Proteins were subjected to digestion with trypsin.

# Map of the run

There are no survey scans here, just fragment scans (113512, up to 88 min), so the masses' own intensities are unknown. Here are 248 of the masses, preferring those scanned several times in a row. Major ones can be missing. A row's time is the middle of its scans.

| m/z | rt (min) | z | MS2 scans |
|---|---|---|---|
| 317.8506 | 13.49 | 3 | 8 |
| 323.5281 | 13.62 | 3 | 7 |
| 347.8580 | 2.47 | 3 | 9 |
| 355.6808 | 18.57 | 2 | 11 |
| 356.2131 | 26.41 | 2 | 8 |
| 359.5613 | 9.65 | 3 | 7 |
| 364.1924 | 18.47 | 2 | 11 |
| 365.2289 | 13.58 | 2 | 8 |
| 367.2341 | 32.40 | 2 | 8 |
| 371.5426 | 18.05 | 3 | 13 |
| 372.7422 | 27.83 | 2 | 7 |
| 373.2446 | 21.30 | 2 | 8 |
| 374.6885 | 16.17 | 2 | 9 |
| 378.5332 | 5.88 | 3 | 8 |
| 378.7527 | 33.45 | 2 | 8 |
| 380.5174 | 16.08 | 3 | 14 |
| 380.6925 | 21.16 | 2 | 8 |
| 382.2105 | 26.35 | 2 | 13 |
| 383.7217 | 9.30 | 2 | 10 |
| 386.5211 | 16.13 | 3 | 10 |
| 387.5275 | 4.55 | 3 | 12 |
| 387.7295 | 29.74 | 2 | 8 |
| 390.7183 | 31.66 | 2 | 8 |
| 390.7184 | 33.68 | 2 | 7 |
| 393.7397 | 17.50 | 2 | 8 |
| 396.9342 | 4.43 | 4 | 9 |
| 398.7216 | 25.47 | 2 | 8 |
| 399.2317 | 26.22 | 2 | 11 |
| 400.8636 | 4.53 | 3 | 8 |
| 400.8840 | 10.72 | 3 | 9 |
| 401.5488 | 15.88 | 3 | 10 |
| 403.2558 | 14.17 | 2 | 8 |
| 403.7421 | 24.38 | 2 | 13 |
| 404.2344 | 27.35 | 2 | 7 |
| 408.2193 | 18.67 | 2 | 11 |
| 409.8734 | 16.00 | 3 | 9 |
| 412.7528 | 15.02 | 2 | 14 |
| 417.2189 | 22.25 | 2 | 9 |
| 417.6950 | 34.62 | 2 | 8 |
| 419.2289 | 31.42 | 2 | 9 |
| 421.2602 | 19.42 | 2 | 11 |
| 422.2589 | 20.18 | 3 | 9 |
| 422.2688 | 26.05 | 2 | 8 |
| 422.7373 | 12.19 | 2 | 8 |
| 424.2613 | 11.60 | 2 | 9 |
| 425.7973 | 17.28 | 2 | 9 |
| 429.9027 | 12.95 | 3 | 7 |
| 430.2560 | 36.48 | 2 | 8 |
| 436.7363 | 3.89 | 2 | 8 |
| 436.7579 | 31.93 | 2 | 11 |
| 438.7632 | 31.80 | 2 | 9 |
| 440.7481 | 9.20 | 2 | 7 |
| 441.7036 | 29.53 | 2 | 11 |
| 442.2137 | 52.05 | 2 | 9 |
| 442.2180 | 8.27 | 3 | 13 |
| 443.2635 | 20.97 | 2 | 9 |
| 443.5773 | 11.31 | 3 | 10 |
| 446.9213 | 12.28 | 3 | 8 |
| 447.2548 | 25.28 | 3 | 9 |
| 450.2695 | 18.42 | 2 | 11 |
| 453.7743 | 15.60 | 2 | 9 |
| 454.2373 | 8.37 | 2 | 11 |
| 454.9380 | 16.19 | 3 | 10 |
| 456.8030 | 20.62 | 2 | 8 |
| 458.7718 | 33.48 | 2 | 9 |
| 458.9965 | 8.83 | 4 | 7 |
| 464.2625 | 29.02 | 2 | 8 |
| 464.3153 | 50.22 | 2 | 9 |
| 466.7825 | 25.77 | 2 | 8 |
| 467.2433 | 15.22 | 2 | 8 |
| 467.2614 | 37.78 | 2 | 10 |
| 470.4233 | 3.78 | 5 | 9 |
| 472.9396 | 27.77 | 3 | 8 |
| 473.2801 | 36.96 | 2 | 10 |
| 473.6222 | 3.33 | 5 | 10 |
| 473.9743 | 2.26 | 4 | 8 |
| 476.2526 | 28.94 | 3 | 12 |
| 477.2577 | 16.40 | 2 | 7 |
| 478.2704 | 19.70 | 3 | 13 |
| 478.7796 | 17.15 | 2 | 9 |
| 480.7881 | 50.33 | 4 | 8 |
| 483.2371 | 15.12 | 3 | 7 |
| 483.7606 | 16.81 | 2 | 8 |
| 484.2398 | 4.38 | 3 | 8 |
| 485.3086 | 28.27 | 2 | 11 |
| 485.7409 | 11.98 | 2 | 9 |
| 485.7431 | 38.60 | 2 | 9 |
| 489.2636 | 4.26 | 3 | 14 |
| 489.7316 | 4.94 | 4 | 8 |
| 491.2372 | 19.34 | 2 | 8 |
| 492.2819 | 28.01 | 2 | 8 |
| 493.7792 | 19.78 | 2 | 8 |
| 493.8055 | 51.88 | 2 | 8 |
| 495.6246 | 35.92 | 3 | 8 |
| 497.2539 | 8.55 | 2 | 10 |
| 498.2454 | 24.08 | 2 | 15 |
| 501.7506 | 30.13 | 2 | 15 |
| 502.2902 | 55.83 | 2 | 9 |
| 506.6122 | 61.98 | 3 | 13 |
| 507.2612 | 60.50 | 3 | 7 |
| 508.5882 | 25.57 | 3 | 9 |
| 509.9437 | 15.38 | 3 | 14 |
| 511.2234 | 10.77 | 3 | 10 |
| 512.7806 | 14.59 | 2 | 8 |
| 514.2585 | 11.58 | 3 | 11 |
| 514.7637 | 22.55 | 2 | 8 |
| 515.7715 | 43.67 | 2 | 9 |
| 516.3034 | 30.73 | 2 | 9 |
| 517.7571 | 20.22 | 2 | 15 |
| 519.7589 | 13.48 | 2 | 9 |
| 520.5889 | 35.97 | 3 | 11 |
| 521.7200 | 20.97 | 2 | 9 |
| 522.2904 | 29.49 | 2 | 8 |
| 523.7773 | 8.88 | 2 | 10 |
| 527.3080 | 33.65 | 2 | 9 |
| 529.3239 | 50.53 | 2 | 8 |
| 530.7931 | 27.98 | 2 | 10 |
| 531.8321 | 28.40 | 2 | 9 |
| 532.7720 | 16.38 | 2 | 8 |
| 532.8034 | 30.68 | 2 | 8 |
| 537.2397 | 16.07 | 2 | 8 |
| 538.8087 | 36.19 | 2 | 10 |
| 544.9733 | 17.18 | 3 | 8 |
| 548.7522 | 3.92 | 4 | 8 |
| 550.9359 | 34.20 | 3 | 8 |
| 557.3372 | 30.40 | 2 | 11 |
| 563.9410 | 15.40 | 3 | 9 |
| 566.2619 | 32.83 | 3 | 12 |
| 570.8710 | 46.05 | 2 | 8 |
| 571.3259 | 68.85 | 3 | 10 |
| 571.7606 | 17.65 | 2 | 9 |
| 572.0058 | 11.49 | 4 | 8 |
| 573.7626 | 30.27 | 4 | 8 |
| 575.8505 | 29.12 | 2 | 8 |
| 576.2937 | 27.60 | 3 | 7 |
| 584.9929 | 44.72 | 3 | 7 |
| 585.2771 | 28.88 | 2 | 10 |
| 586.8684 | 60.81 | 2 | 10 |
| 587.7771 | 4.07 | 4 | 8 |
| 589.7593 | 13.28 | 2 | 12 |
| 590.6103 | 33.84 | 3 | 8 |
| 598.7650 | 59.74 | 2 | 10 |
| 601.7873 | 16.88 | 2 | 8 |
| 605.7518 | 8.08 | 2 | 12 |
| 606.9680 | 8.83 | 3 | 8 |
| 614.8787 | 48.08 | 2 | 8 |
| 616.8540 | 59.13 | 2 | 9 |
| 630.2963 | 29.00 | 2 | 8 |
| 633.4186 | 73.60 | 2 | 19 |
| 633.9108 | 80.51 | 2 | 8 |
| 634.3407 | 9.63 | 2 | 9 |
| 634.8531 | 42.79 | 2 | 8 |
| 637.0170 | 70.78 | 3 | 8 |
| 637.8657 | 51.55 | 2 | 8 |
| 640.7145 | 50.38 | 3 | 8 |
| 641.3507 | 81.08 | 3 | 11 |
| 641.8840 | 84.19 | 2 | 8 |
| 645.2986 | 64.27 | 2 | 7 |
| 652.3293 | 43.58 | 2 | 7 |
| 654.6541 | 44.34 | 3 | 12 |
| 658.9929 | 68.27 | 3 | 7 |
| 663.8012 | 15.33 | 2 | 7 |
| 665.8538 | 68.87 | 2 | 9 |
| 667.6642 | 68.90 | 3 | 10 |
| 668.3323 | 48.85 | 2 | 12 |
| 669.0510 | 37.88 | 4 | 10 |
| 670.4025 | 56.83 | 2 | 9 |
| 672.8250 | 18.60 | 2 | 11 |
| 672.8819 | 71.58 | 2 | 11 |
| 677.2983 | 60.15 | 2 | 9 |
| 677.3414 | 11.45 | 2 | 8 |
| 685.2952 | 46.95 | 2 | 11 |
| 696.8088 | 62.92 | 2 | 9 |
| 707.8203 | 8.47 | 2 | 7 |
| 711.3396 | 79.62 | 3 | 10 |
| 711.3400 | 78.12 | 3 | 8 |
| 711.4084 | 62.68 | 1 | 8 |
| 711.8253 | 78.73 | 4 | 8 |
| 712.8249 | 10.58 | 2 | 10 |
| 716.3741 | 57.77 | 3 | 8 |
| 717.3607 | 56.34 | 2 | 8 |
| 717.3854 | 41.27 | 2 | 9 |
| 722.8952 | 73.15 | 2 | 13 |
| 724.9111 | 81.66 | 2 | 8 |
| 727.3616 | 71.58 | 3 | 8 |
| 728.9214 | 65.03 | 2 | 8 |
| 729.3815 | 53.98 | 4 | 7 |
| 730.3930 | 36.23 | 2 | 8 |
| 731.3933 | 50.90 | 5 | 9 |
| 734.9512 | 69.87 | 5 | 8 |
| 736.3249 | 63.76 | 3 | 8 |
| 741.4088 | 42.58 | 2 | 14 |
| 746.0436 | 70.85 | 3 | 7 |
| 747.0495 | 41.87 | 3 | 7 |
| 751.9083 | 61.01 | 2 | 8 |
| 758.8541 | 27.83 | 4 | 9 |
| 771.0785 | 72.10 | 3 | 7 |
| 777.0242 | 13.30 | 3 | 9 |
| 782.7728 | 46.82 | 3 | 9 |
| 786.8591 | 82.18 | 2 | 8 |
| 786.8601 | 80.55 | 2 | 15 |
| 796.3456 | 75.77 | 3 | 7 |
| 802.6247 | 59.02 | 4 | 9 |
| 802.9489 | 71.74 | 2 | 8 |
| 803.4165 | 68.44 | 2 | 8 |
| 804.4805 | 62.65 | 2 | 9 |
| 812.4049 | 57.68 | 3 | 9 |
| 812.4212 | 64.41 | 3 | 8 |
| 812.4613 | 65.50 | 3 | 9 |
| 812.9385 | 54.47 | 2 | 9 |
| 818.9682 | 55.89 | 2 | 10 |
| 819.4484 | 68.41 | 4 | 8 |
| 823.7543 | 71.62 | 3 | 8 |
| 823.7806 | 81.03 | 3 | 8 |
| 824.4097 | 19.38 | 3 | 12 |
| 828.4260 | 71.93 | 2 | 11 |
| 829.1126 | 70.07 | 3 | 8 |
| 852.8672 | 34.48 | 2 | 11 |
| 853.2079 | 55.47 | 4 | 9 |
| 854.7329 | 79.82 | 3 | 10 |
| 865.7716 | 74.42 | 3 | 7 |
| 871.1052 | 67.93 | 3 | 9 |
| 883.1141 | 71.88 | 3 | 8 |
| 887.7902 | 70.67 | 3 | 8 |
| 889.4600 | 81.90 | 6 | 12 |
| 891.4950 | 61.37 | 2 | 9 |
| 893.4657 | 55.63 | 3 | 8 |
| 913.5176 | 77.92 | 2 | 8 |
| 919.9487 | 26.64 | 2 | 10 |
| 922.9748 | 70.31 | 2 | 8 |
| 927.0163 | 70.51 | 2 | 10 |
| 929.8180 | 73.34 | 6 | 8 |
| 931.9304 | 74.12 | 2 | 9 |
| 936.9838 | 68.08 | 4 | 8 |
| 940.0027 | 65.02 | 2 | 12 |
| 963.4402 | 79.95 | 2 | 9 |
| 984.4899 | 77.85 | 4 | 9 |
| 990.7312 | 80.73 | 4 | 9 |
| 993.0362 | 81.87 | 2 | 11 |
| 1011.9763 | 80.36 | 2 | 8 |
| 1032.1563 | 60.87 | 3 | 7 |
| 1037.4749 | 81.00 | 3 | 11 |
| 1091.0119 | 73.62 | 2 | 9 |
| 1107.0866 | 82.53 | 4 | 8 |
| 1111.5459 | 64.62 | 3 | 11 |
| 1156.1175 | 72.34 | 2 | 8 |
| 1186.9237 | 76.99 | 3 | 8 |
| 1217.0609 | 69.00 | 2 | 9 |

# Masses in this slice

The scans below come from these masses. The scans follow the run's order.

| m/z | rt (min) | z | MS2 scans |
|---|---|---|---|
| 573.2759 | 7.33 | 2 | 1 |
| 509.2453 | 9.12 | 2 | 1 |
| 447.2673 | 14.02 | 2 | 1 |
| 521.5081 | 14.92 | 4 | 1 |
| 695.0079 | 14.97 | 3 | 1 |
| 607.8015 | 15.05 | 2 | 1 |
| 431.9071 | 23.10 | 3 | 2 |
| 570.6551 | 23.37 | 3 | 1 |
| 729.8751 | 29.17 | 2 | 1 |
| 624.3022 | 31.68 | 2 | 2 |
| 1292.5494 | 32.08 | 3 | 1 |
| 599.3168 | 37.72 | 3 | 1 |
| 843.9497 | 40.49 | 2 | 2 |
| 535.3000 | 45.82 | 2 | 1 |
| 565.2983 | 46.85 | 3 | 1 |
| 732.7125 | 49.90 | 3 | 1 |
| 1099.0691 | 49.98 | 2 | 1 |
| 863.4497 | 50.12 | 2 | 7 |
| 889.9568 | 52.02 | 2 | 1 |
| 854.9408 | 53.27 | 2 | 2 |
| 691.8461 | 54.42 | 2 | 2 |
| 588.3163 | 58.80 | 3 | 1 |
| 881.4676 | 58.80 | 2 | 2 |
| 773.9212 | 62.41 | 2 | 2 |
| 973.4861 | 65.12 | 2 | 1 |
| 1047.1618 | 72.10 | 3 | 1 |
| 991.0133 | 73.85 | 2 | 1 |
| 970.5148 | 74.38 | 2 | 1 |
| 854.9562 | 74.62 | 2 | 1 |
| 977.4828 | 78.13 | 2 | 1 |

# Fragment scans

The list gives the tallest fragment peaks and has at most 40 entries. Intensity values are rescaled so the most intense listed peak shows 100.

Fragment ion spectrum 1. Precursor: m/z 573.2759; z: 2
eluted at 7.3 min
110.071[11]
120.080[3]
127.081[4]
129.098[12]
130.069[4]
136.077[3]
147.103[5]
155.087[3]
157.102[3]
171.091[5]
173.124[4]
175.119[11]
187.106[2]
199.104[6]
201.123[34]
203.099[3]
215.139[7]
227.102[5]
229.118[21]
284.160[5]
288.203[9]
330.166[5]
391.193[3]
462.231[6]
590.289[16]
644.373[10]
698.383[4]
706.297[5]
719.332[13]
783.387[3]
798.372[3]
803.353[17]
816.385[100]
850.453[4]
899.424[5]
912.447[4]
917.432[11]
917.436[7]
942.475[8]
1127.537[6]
Assigned peaks: {"y1": 175.119, "a2": 201.123, "internal LT": 215.139, "internal PE": 227.102, "b2": 229.118, "b3": 330.166, "y3": 391.193, "y4": 462.231, "y5": 590.289, "y6": 719.332, "y7-H2O": 798.372, "y7": 816.385, "y8-H2O": 899.424, "y8": 917.432}
ID: DLTPEQATDR
Match confidence: very strong

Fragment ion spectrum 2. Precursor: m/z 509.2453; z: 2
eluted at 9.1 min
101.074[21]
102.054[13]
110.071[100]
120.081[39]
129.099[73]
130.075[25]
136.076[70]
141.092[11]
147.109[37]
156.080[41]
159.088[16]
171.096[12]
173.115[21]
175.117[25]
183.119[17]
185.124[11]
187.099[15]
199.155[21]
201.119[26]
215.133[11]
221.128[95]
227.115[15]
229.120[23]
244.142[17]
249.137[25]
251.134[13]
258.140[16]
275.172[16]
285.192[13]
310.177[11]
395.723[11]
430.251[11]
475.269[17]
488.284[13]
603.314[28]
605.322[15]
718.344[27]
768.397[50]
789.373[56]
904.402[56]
Assigned peaks: {"Imm-E": 102.054, "y1": 175.117, "b2": 229.120, "y4": 488.284, "y5": 603.314, "y6": 718.344, "y7": 789.373, "y8": 904.402}
ID: LDADDEALR
Match confidence: very strong

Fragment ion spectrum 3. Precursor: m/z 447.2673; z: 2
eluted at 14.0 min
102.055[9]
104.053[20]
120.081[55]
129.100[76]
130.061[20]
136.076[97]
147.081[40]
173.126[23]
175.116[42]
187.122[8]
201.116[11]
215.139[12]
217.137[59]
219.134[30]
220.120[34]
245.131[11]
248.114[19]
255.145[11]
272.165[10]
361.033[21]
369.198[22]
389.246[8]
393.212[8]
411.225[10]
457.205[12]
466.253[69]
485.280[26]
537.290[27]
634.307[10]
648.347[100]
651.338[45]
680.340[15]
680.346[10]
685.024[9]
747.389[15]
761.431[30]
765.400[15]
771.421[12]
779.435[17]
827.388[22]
Assigned peaks: {"Imm-F": 120.081, "y1": 175.116, "y3": 389.246, "y5": 651.338, "y6-H2O": 761.431, "y6": 779.435}
ID: LKFDTLR as its M+1 isotope
Match confidence: strong

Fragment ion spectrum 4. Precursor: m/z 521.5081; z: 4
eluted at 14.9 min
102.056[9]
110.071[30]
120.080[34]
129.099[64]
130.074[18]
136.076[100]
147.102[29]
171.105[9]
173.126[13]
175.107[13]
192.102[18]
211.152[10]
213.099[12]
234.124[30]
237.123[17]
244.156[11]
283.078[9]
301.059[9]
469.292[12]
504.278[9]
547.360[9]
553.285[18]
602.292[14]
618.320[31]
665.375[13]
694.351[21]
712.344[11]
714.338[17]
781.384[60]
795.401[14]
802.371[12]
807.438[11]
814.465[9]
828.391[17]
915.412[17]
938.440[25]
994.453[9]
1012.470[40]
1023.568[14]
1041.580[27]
Assigned peaks: {"Imm-E": 102.056, "Imm-H": 110.071, "Imm-Y": 136.076, "a2": 237.123, "y6": 714.338, "y7": 828.391, "y8": 915.412, "y9-H2O": 994.453, "y9": 1012.470}
ID: YTTGDHIGILPSNSDEHVK
Match confidence: weak

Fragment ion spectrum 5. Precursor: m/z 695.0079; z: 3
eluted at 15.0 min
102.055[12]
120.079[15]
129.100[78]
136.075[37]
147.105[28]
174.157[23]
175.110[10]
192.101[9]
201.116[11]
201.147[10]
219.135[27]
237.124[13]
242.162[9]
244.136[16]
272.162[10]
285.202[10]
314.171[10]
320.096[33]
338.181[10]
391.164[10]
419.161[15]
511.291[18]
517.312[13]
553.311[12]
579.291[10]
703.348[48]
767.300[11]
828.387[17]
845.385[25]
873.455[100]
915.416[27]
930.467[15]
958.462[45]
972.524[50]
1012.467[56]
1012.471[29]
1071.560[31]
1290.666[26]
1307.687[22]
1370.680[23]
Assigned peaks: {"Imm-E": 102.055, "Imm-Y": 136.075, "a2": 237.124, "y7": 828.387, "b8": 845.385, "y8": 915.416, "a9": 930.467, "b9": 958.462, "y9": 1012.471, "b10": 1071.560}
ID: YTTGDHIGILPSNSDEHVK
Match confidence: strong

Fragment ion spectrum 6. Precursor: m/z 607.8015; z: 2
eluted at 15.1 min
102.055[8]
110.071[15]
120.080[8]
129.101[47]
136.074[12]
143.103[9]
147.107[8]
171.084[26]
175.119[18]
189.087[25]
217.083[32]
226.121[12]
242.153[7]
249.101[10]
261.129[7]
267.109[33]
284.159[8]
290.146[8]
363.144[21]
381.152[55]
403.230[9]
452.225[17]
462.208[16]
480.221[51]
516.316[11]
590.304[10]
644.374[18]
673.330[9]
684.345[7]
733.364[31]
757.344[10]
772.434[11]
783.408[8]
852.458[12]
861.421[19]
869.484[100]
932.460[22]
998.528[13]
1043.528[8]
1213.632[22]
Assigned peaks: {"Imm-E": 102.055, "y1": 175.119, "a2": 189.087, "b2": 217.083, "y2": 290.146, "y3": 403.230, "y4": 516.316, "y5": 644.374, "y6": 772.434, "y7-NH3": 852.458, "y7": 869.484, "y8": 998.528}
ID: SEEPQQLIDR
Match confidence: very strong

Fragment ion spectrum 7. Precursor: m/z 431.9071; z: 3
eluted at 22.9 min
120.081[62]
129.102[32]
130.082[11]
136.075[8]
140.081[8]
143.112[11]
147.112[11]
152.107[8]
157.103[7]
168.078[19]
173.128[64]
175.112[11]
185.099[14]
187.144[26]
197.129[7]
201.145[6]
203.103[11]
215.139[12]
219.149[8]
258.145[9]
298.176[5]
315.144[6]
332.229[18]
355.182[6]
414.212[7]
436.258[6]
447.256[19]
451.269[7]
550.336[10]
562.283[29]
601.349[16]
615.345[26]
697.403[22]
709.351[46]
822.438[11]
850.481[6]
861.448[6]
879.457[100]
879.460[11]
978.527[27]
Assigned peaks: {"Imm-F": 120.081, "y1-H2O": 129.102, "y1": 147.112, "a2": 187.144, "b2-H2O": 197.129, "internal TT": 203.103, "b2": 215.139, "internal TVG": 258.145, "b3-H2O": 298.176, "y3": 332.229, "y6(2+)": 355.182, "y4": 447.256, "y5": 562.283, "y6": 709.351, "y7": 822.438, "y8-H2O": 861.448, "y8": 879.457, "y9": 978.527}
ID: LTTVGLFDDGKK
Match confidence: very strong

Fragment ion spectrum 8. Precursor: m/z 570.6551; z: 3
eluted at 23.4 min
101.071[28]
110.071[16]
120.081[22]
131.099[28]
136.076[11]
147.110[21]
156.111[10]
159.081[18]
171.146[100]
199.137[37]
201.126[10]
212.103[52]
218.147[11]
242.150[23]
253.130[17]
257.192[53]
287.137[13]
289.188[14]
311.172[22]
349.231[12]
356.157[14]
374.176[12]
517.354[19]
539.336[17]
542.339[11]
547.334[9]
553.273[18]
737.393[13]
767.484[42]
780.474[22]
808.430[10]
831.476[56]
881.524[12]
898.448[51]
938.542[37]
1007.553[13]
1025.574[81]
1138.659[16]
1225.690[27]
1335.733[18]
Assigned peaks: {"Imm-Q": 101.071, "Imm-H": 110.071, "y2-NH3": 201.126, "y2": 218.147, "internal GAL": 242.150, "internal SAQ": 287.137, "y3": 289.188, "y5": 539.336, "y8": 780.474, "y9": 881.524, "y10": 938.542, "y11": 1025.574, "y12": 1138.659, "y13": 1225.690, "y14-H2O": 1335.733}
ID: VVSAQSLSGTGALHIAAK
Match confidence: very strong

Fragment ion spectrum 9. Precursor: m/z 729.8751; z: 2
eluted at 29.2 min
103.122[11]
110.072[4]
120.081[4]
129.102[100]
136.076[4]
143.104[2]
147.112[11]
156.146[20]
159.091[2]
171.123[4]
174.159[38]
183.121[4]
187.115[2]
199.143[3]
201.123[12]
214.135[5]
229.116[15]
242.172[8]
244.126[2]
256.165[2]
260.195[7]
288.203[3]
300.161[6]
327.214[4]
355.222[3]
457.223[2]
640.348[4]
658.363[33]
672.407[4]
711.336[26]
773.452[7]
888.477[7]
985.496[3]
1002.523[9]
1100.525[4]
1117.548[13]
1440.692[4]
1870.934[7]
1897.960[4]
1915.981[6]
Assigned peaks: {"y1-H2O": 129.102, "y1": 147.112, "a2": 201.123, "b2": 229.116, "y2": 260.195, "b4": 457.223, "y6": 672.407, "y7": 773.452, "y8": 888.477, "y9-NH3": 985.496, "y9": 1002.523, "y10-NH3": 1100.525, "y10": 1117.548}
ID: LDLDNDTNNAIIK
Match confidence: very strong

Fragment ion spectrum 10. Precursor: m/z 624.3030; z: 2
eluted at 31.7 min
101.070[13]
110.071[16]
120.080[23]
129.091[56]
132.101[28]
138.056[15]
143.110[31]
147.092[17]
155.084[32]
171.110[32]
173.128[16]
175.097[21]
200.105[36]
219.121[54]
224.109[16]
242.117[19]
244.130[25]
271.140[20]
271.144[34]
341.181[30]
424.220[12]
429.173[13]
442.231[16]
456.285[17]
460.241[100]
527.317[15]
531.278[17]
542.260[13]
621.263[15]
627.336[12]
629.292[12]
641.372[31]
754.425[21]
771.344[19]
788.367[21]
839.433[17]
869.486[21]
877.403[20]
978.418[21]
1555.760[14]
Assigned peaks: {"a2": 101.070, "Imm-F": 120.080, "y1": 132.101, "b3": 200.105, "b4": 271.140, "y5-H2O": 442.231, "y5": 460.241, "y6": 531.278, "b9-NH3": 771.344, "b9": 788.367}
ID: GAAAANFNAPGSSL
Match confidence: strong

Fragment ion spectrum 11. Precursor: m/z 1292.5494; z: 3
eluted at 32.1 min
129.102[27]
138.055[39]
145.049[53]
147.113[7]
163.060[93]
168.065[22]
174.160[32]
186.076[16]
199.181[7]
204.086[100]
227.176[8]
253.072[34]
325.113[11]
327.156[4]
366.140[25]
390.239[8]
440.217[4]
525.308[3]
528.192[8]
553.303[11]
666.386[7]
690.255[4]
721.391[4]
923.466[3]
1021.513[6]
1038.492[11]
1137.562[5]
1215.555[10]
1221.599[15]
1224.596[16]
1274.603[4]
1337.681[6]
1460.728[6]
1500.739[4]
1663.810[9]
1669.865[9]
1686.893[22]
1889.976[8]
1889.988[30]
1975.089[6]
Assigned peaks: {"y1-H2O": 129.102, "oxonium HexNAc fragment": 138.055, "y1": 147.113, "oxonium HexNAc-2H2O": 168.065, "oxonium HexNAc-H2O": 186.076, "a2": 199.181, "oxonium HexNAc": 204.086, "b2": 227.176, "oxonium HexHexNAc": 366.140, "b3": 390.239, "internal IYY": 440.217, "a4": 525.308, "oxonium Hex2HexNAc": 528.192, "b4": 553.303, "b5": 666.386, "y10": 1021.513, "y13": 1460.728, "Y0": 1686.893, "Y1": 1889.976}
ID: IIYYLSVDN(+2188.74)STTAVK
Match confidence: strong

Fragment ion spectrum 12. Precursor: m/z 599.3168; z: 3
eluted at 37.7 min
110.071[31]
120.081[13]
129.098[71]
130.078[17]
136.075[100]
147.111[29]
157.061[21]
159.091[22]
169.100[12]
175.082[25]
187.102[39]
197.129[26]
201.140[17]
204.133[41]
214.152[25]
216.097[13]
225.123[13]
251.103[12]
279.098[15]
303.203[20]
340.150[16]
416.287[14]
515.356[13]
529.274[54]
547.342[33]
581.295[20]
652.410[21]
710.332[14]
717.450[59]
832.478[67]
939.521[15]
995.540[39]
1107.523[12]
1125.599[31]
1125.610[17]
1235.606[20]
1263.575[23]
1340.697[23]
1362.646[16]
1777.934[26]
Assigned peaks: {"Imm-H": 110.071, "y1": 147.111, "Imm-W": 159.091, "y2": 204.133, "a2": 214.152, "b2-NH3": 225.123, "y3": 303.203, "b3-NH3": 340.150, "y4": 416.287, "y5": 515.356, "y6": 652.410, "y10": 1125.610, "b11-H2O": 1263.575, "y12": 1340.697, "b12-H2O": 1362.646}
ID: QLDVSQGETWHVIVGK
Match confidence: very strong
Another precursor seems to contribute: SDYDGITSVLK (2+), giving y5 547.342, y7 717.450, y8 832.478, y9 995.540

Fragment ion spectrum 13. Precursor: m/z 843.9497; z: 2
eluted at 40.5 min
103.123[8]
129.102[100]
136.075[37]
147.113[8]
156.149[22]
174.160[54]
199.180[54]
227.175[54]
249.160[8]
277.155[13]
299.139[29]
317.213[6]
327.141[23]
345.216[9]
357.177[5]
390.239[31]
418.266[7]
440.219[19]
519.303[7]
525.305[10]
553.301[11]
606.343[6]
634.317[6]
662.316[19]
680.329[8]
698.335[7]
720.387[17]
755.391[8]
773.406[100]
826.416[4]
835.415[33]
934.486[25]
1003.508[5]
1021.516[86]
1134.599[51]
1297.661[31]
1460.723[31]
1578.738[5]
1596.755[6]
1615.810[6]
Assigned peaks: {"y1-H2O": 129.102, "Imm-Y": 136.075, "y1": 147.113, "a2": 199.180, "b2": 227.175, "internal IY-CO": 249.160, "internal IY": 277.155, "b3": 390.239, "y4": 418.266, "internal IYY": 440.219, "a4": 525.305, "b4": 553.301, "y6": 606.343, "y7": 720.387, "y8": 835.415, "y9": 934.486, "y10-H2O": 1003.508, "y10": 1021.516, "y11": 1134.599, "y12": 1297.661, "y13": 1460.723}
ID: IIYYLSVDNSTTAVK
Match confidence: very strong

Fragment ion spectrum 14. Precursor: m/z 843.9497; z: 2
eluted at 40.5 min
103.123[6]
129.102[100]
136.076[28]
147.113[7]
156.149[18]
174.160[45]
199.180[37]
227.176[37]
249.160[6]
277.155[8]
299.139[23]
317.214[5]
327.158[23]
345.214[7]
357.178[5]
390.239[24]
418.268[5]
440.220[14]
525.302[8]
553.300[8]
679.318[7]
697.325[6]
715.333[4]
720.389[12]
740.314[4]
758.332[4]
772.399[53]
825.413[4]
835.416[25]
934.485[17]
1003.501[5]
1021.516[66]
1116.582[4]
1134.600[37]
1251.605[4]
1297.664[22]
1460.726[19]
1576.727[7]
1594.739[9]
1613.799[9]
Same precursor as scan 13 and at about the same time. Shared peaks include scan 13's y4, y7, y8, y9, y10, y11, y12 and y13.
Assigned peaks: {"y1-H2O": 129.102, "Imm-Y": 136.076, "y1": 147.113, "a2": 199.180, "b2": 227.176, "internal IY-CO": 249.160, "internal IY": 277.155, "b3": 390.239, "y4": 418.268, "internal IYY": 440.220, "b4": 553.300, "y7": 720.389, "y8": 835.416, "y9": 934.485, "y10-H2O": 1003.501, "y10": 1021.516, "y11-H2O": 1116.582, "y11": 1134.600, "y12": 1297.664, "y13": 1460.726}
ID: IIYYLSVDNSTTAVK
Match confidence: very strong

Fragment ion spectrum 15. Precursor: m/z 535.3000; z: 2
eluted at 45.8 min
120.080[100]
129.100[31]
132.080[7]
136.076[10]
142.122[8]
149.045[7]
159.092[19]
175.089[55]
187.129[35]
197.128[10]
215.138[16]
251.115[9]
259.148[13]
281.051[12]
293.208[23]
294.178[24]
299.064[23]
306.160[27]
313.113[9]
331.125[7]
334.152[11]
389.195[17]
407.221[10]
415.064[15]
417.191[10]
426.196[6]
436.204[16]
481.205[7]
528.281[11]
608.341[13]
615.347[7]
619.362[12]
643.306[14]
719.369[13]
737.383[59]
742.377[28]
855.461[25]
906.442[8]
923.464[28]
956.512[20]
Assigned peaks: {"Imm-F": 120.080, "Imm-Y": 136.076, "b2-H2O": 197.128, "b2": 215.138, "y4": 528.281, "y5": 643.306, "y6": 742.377, "y7": 855.461, "y8": 956.512}
ID: ITIVDFAYK
Match confidence: very strong

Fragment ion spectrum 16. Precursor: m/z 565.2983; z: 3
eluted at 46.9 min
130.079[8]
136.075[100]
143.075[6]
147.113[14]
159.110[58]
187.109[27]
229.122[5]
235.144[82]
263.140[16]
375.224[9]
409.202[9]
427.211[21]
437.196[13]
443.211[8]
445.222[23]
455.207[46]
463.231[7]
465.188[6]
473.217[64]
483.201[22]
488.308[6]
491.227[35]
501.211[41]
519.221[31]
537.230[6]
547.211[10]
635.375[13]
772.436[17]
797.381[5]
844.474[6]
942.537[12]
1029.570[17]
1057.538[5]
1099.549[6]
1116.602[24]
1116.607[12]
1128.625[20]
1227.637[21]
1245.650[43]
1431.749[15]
Assigned peaks: {"Imm-Y": 136.075, "y1": 147.113, "internal VS": 187.109, "a2": 235.144, "b2": 263.140, "y3": 375.224, "y4": 488.308, "y5": 635.375, "y6": 772.436, "y8": 942.537, "y9": 1029.570, "y10": 1116.607, "y11-H2O": 1227.637, "y11": 1245.650, "y13": 1431.749}
ID: YVSVESSGLHFILDK
Match confidence: very strong

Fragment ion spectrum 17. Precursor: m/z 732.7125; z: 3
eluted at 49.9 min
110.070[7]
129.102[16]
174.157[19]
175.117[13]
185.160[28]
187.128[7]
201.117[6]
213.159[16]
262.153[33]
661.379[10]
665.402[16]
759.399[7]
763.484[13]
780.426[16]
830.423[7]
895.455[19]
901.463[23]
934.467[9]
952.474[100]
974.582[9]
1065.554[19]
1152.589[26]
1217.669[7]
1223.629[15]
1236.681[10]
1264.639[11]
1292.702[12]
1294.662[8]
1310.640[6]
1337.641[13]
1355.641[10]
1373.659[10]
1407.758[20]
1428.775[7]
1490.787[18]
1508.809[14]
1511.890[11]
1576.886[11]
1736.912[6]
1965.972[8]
Assigned peaks: {"y1": 175.117, "b2": 213.159, "y5": 665.402, "y6": 780.426, "b8": 830.423, "y7": 895.455, "b9": 901.463, "y8-H2O": 934.467, "y8": 952.474, "y9": 1065.554, "y10": 1152.589, "y11": 1223.629, "y12": 1294.662}
ID: LVESVTSNAAASLGDDTYLIR as its M+1 isotope
Match confidence: very strong

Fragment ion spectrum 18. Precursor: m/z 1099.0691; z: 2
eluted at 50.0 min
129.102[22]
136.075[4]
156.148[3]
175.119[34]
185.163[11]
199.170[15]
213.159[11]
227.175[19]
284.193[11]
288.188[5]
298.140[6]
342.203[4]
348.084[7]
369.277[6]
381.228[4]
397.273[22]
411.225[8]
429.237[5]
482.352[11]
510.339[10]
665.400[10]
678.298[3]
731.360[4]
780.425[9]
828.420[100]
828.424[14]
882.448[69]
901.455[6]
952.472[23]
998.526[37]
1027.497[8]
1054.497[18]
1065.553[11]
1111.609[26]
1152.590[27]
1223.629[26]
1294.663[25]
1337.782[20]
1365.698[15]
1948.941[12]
Assigned peaks: {"Imm-Y": 136.075, "y1": 175.119, "a2": 185.163, "b2": 213.159, "b3": 342.203, "b4-H2O": 411.225, "b4": 429.237, "y5": 665.400, "y6": 780.425, "b9": 901.455, "y8": 952.472, "y9": 1065.553, "y10": 1152.590, "y11": 1223.629, "y12": 1294.663, "y13": 1365.698}
ID: LVESVTSNAAASLGDDTYLIR as its M+2 isotope
Match confidence: very strong

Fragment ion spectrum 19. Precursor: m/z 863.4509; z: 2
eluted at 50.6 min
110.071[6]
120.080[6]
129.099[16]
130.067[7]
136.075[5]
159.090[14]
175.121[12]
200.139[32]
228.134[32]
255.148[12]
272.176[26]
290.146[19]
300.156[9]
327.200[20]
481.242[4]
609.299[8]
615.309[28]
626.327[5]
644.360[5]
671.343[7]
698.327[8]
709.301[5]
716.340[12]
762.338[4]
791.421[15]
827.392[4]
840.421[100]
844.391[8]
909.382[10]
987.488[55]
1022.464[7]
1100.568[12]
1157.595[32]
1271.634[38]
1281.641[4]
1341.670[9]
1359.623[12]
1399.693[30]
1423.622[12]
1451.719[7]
Assigned peaks: {"Imm-F": 120.080, "y1": 175.121, "a2": 200.139, "b2": 228.134, "y2": 290.146, "b3": 327.200, "b6-NH3": 609.299, "y5": 615.309, "b6": 626.327, "y7": 840.421, "y8": 987.488, "y9": 1100.568, "y10": 1157.595, "y11": 1271.634, "y12": 1399.693}
ID: NLVQNGLFPQPLDDR
Match confidence: very strong

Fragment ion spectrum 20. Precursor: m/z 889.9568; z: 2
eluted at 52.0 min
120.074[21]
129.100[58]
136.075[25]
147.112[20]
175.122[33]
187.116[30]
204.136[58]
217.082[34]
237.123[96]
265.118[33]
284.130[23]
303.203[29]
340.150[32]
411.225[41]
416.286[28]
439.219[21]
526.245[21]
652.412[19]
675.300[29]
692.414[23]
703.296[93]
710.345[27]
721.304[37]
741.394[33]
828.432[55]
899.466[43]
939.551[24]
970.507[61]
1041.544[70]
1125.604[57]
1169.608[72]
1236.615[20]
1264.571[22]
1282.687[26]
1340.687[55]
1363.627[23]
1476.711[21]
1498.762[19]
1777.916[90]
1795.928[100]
Relative to scan 12, this peptide measures about 17.03 Da lighter. The peaks in common include that scan's y1, y2, y3, y4, y6, y10 and y12.
Assigned peaks: {"y1": 147.112, "y2": 204.136, "y3": 303.203, "b3": 340.150, "a4": 411.225, "y4": 416.286, "b4": 439.219, "b5": 526.245, "y6": 652.412, "y8": 939.551, "y10": 1125.604, "b11": 1264.571, "y12": 1340.687, "b12": 1363.627, "b13": 1476.711}
ID: (-17.03)-QLDVSQGETWHVIVGK
Match confidence: very strong

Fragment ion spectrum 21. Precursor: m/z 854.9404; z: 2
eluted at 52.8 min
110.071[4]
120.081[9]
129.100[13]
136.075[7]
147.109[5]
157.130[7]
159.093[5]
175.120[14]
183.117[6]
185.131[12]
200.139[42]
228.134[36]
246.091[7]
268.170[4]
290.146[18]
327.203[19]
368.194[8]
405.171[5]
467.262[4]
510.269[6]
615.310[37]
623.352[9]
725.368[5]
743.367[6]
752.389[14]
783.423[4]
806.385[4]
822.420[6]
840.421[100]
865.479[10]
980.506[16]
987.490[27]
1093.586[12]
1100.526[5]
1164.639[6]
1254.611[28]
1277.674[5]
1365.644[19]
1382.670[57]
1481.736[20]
Relative to scan 19, the neutral mass is about 17.02 Da lighter. The peaks in common include scan 19's b2, b3, y1, y2, y5, y7 and y8. Moved by the same mass: that scan's y11 to 1254.611, y12 to 1382.670.
Assigned peaks: {"Imm-F": 120.081, "y1": 175.120, "a2": 200.139, "b2": 228.134, "y2": 290.146, "b3": 327.203, "y3": 405.171, "y5": 615.310, "y6": 743.367, "y7": 840.421, "y8": 987.490, "y11": 1254.611, "y12-NH3": 1365.644, "y12": 1382.670, "y13": 1481.736}
ID: NLVQN(-17.03)GLFPQPLDDR
Match confidence: moderate

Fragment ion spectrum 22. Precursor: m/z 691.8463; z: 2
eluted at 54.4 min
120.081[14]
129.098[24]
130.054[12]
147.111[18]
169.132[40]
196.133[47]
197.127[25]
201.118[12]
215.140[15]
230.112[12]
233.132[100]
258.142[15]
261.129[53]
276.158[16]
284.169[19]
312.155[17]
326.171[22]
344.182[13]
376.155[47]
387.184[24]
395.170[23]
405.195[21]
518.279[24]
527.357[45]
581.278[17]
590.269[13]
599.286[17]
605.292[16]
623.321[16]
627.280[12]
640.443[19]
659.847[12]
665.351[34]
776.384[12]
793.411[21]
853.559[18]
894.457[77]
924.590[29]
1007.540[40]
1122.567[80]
Assigned peaks: {"Imm-F": 120.081, "y1": 147.111, "b2-CH4SO": 197.127, "internal IT": 215.140, "internal TQ": 230.112, "a2": 233.132, "y2-H2O": 258.142, "b2": 261.129, "y2": 276.158, "b3-CH4SO": 312.155, "b3": 376.155, "y3-H2O": 387.184, "y3": 405.195, "y4": 518.279, "precursor-CH4SO(2+)": 659.847, "y5": 665.351, "y6-NH3": 776.384, "y6": 793.411, "y7": 894.457, "y8": 1007.540, "y9": 1122.567}
ID: M(+15.99)LDITQFIEEK
Match confidence: very strong

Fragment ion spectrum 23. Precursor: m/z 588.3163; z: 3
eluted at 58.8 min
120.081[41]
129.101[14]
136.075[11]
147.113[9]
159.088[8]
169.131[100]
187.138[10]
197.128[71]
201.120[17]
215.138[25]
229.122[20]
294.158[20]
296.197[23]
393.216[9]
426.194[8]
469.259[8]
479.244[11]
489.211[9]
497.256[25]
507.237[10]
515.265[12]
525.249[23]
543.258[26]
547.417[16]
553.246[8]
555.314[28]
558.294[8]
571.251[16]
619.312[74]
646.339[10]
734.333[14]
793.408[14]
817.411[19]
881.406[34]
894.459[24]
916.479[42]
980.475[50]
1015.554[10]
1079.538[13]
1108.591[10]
Assigned peaks: {"Imm-F": 120.081, "y1-H2O": 129.101, "y1": 147.113, "b5-H2O": 426.194, "y5": 646.339, "y6": 793.408, "y7": 894.459, "y9": 1108.591}
ID: EGGSIPITLTFEQELK as its M+1 isotope
Match confidence: strong

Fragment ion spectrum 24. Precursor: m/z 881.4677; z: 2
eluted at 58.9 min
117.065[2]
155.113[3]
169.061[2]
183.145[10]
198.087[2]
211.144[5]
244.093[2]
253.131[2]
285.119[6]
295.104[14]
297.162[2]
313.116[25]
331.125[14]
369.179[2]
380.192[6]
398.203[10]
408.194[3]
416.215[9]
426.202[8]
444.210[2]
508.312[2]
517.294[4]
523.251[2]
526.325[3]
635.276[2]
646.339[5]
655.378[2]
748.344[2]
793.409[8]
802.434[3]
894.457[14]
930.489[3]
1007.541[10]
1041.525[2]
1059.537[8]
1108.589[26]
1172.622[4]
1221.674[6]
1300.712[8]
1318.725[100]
Assigned peaks: {"b2-H2O": 169.061, "internal IP": 211.144, "b3": 244.093, "b4-H2O": 313.116, "b4": 331.125, "a5": 416.215, "b5-H2O": 426.202, "b5": 444.210, "y4": 517.294, "b6-H2O": 523.251, "internal PITLT": 526.325, "y5": 646.339, "y6": 793.409, "y7": 894.457, "y8": 1007.541, "y9": 1108.589, "y10": 1221.674, "y11-H2O": 1300.712, "y11": 1318.725}
ID: EGGSIPITLTFEQELK
Match confidence: very strong

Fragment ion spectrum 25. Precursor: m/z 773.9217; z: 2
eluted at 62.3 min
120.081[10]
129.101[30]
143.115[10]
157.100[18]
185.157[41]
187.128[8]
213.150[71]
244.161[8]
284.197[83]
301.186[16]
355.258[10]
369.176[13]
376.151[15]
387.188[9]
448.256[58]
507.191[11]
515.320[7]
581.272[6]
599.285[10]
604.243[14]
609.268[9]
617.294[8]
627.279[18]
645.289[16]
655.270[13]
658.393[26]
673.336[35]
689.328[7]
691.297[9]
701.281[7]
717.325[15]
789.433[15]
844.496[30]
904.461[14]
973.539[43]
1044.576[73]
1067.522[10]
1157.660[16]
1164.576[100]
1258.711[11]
Assigned peaks: {"Imm-F": 120.081, "y1-H2O": 129.101, "b3": 284.197, "internal PYD": 376.151, "y4": 448.256, "internal PYDM": 507.191, "internal PYDMP": 604.243, "y6": 658.393, "internal PYDMPI": 717.325, "y7": 789.433, "y8": 904.461, "y9": 1067.522, "y10": 1164.576}
ID: VIAVPYDMPIPGFK
Match confidence: very strong

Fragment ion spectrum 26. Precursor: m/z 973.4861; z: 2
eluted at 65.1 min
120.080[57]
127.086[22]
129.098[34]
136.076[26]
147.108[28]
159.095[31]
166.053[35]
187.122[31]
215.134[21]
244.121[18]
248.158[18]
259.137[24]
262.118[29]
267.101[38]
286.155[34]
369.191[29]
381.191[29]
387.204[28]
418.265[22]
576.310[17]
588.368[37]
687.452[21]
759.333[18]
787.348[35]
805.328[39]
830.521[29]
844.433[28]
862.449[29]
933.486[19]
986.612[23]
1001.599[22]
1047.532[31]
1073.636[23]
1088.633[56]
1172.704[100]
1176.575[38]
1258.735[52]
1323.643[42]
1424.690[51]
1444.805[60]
Assigned peaks: {"Imm-F": 120.080, "b3": 262.118, "y8-H2O": 844.433, "y8": 862.449, "y9": 933.486, "y10": 1047.532, "y11": 1176.575, "y12": 1323.643, "y13": 1424.690}
ID: GFGFLTFENASSVDEVVK
Match confidence: strong
Another precursor seems to contribute: VWTLGEGLSSQVVGLAVTK (2+), giving y2 248.158, b2 286.155, b3 387.204, y4 418.265, y6 588.368, y10 1001.599, y11 1088.633, y13 1258.735, y15 1444.805

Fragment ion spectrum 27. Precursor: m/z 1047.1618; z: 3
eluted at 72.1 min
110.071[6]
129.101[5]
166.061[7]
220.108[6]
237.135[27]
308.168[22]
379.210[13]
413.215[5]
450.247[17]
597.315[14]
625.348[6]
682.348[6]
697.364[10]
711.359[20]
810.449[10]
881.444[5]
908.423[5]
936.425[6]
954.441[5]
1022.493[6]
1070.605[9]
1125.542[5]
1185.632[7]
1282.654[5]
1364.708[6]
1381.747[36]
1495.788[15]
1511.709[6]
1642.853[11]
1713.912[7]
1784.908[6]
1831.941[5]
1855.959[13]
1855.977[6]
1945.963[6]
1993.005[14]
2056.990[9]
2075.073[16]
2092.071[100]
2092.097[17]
Assigned peaks: {"y1-H2O": 129.101, "y6": 682.348, "y10": 1125.542, "y14": 1511.709}
ID: EVSDVEELQ(+0.98)EQELVATDVQDSLYGDLSK
Match confidence: very weak
Alternative assignments: EVSDVEELQEQELVATDVQDSLYGDLSK as its M+1 isotope, very weak; EVSDVEELQEQ(+0.98)ELVATDVQDSLYGDLSK, very weak
The 1 Da shift has two readings: isotope or deamidation.

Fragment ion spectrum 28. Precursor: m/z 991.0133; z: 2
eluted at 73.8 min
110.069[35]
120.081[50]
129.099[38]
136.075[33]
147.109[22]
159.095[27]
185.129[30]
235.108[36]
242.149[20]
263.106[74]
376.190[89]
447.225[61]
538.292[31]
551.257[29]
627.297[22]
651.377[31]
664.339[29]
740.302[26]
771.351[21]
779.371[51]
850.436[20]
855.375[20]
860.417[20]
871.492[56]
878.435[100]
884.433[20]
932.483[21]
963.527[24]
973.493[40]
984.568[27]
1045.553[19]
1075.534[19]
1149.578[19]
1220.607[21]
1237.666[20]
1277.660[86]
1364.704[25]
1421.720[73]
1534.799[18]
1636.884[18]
Assigned peaks: {"Imm-F": 120.081, "Imm-Y": 136.075, "internal IA": 185.129, "a2": 235.108, "b2": 263.106, "b3": 376.190, "b4": 447.225, "y4": 538.292, "y5": 651.377, "y11": 1277.660, "y12": 1364.704, "y13": 1421.720, "y14": 1534.799}
ID: DFIALGSPDSDVIIYDLK
Match confidence: strong

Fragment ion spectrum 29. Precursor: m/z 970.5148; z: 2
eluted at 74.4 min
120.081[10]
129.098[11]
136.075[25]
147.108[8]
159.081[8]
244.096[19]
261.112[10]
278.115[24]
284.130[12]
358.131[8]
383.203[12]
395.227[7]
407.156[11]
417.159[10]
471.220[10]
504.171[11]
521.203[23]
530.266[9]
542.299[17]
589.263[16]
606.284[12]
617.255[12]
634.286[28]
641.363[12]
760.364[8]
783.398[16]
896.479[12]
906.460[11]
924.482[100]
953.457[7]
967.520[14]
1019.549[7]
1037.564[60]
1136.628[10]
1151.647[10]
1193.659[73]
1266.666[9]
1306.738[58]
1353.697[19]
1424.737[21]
Assigned peaks: {"Imm-F": 120.081, "Imm-Y": 136.075, "b2": 278.115, "y3": 395.227, "b3": 407.156, "internal NENI": 471.220, "b4-NH3": 504.171, "b4": 521.203, "y4": 542.299, "a5": 606.284, "b5-NH3": 617.255, "b5": 634.286, "y5": 641.363, "y8-H2O": 906.460, "y8": 924.482, "y9-H2O": 1019.549, "y9": 1037.564, "y10": 1136.628, "y11": 1193.659, "y12": 1306.738}
ID: YNENIIGVLPGEVFTFK
Match confidence: very strong

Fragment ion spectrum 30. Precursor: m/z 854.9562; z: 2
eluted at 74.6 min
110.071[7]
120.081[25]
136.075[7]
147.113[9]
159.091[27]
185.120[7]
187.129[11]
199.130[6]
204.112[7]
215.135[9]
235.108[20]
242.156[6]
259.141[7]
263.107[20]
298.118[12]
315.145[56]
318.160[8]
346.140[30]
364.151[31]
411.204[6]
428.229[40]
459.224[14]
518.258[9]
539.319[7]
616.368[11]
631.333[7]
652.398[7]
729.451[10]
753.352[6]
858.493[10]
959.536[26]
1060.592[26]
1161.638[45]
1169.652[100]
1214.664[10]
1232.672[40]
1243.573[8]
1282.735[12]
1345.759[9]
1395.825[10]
Assigned peaks: {"Imm-F": 120.081, "y1": 147.113, "a2": 235.108, "b3-H2O": 346.140, "b3": 364.151, "b4-H2O": 459.224, "y5": 616.368, "y6": 729.451, "y7": 858.493, "y8": 959.536, "y9": 1060.592, "y10": 1161.638, "y11-H2O": 1214.664, "y11": 1232.672, "y12": 1345.759}
ID: DFTLATTTEINELLK
Match confidence: very strong

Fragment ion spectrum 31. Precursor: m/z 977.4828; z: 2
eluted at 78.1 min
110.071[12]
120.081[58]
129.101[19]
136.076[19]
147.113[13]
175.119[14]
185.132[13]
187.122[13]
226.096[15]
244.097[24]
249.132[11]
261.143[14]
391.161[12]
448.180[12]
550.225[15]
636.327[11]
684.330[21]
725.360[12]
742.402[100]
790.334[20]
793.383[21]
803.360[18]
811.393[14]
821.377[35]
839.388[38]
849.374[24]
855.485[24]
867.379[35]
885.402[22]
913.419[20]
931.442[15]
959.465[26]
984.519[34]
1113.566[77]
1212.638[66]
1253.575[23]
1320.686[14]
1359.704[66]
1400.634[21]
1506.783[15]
Assigned peaks: {"Imm-F": 120.081, "y1": 175.119, "internal FNE": 391.161, "b4": 448.180, "y6": 742.402, "y7": 855.485, "y8": 984.519, "y9": 1113.566, "y10": 1212.638, "y11": 1359.704, "y12": 1506.783}
ID: GFNEFFVEEIPAWVNR
Match confidence: very strong

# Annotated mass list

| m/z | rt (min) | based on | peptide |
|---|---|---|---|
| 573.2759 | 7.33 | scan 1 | DLTPEQATDR |
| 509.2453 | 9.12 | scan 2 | LDADDEALR |
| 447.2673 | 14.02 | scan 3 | LKFDTLR as its M+1 isotope |
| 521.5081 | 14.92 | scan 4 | YTTGDHIGILPSNSDEHVK (uncertain) |
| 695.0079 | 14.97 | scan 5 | YTTGDHIGILPSNSDEHVK |
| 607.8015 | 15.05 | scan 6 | SEEPQQLIDR |
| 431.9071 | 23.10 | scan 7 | LTTVGLFDDGKK |
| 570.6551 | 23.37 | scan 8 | VVSAQSLSGTGALHIAAK |
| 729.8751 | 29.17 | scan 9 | LDLDNDTNNAIIK |
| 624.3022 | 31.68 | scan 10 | GAAAANFNAPGSSL |
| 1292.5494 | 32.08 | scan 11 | IIYYLSVDN(+2188.74)STTAVK |
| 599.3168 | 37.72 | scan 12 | QLDVSQGETWHVIVGK |
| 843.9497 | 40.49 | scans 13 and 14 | IIYYLSVDNSTTAVK |
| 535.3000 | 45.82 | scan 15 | ITIVDFAYK |
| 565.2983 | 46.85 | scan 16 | YVSVESSGLHFILDK |
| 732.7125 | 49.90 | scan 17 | LVESVTSNAAASLGDDTYLIR as its M+1 isotope |
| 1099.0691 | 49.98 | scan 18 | LVESVTSNAAASLGDDTYLIR as its M+2 isotope |
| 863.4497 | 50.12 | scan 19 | NLVQNGLFPQPLDDR |
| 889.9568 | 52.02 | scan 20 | (-17.03)-QLDVSQGETWHVIVGK |
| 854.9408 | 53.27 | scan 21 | NLVQN(-17.03)GLFPQPLDDR (uncertain) |
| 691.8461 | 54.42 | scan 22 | M(+15.99)LDITQFIEEK |
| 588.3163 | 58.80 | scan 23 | EGGSIPITLTFEQELK as its M+1 isotope |
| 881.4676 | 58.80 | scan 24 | EGGSIPITLTFEQELK |
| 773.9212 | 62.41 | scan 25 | VIAVPYDMPIPGFK |
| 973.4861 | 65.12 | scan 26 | GFGFLTFENASSVDEVVK |
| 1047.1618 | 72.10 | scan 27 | EVSDVEELQ(+0.98)EQELVATDVQDSLYGDLSK (only a guess) |
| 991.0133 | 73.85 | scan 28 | DFIALGSPDSDVIIYDLK |
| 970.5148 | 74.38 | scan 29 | YNENIIGVLPGEVFTFK |
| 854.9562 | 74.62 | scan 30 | DFTLATTTEINELLK |
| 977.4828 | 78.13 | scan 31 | GFNEFFVEEIPAWVNR |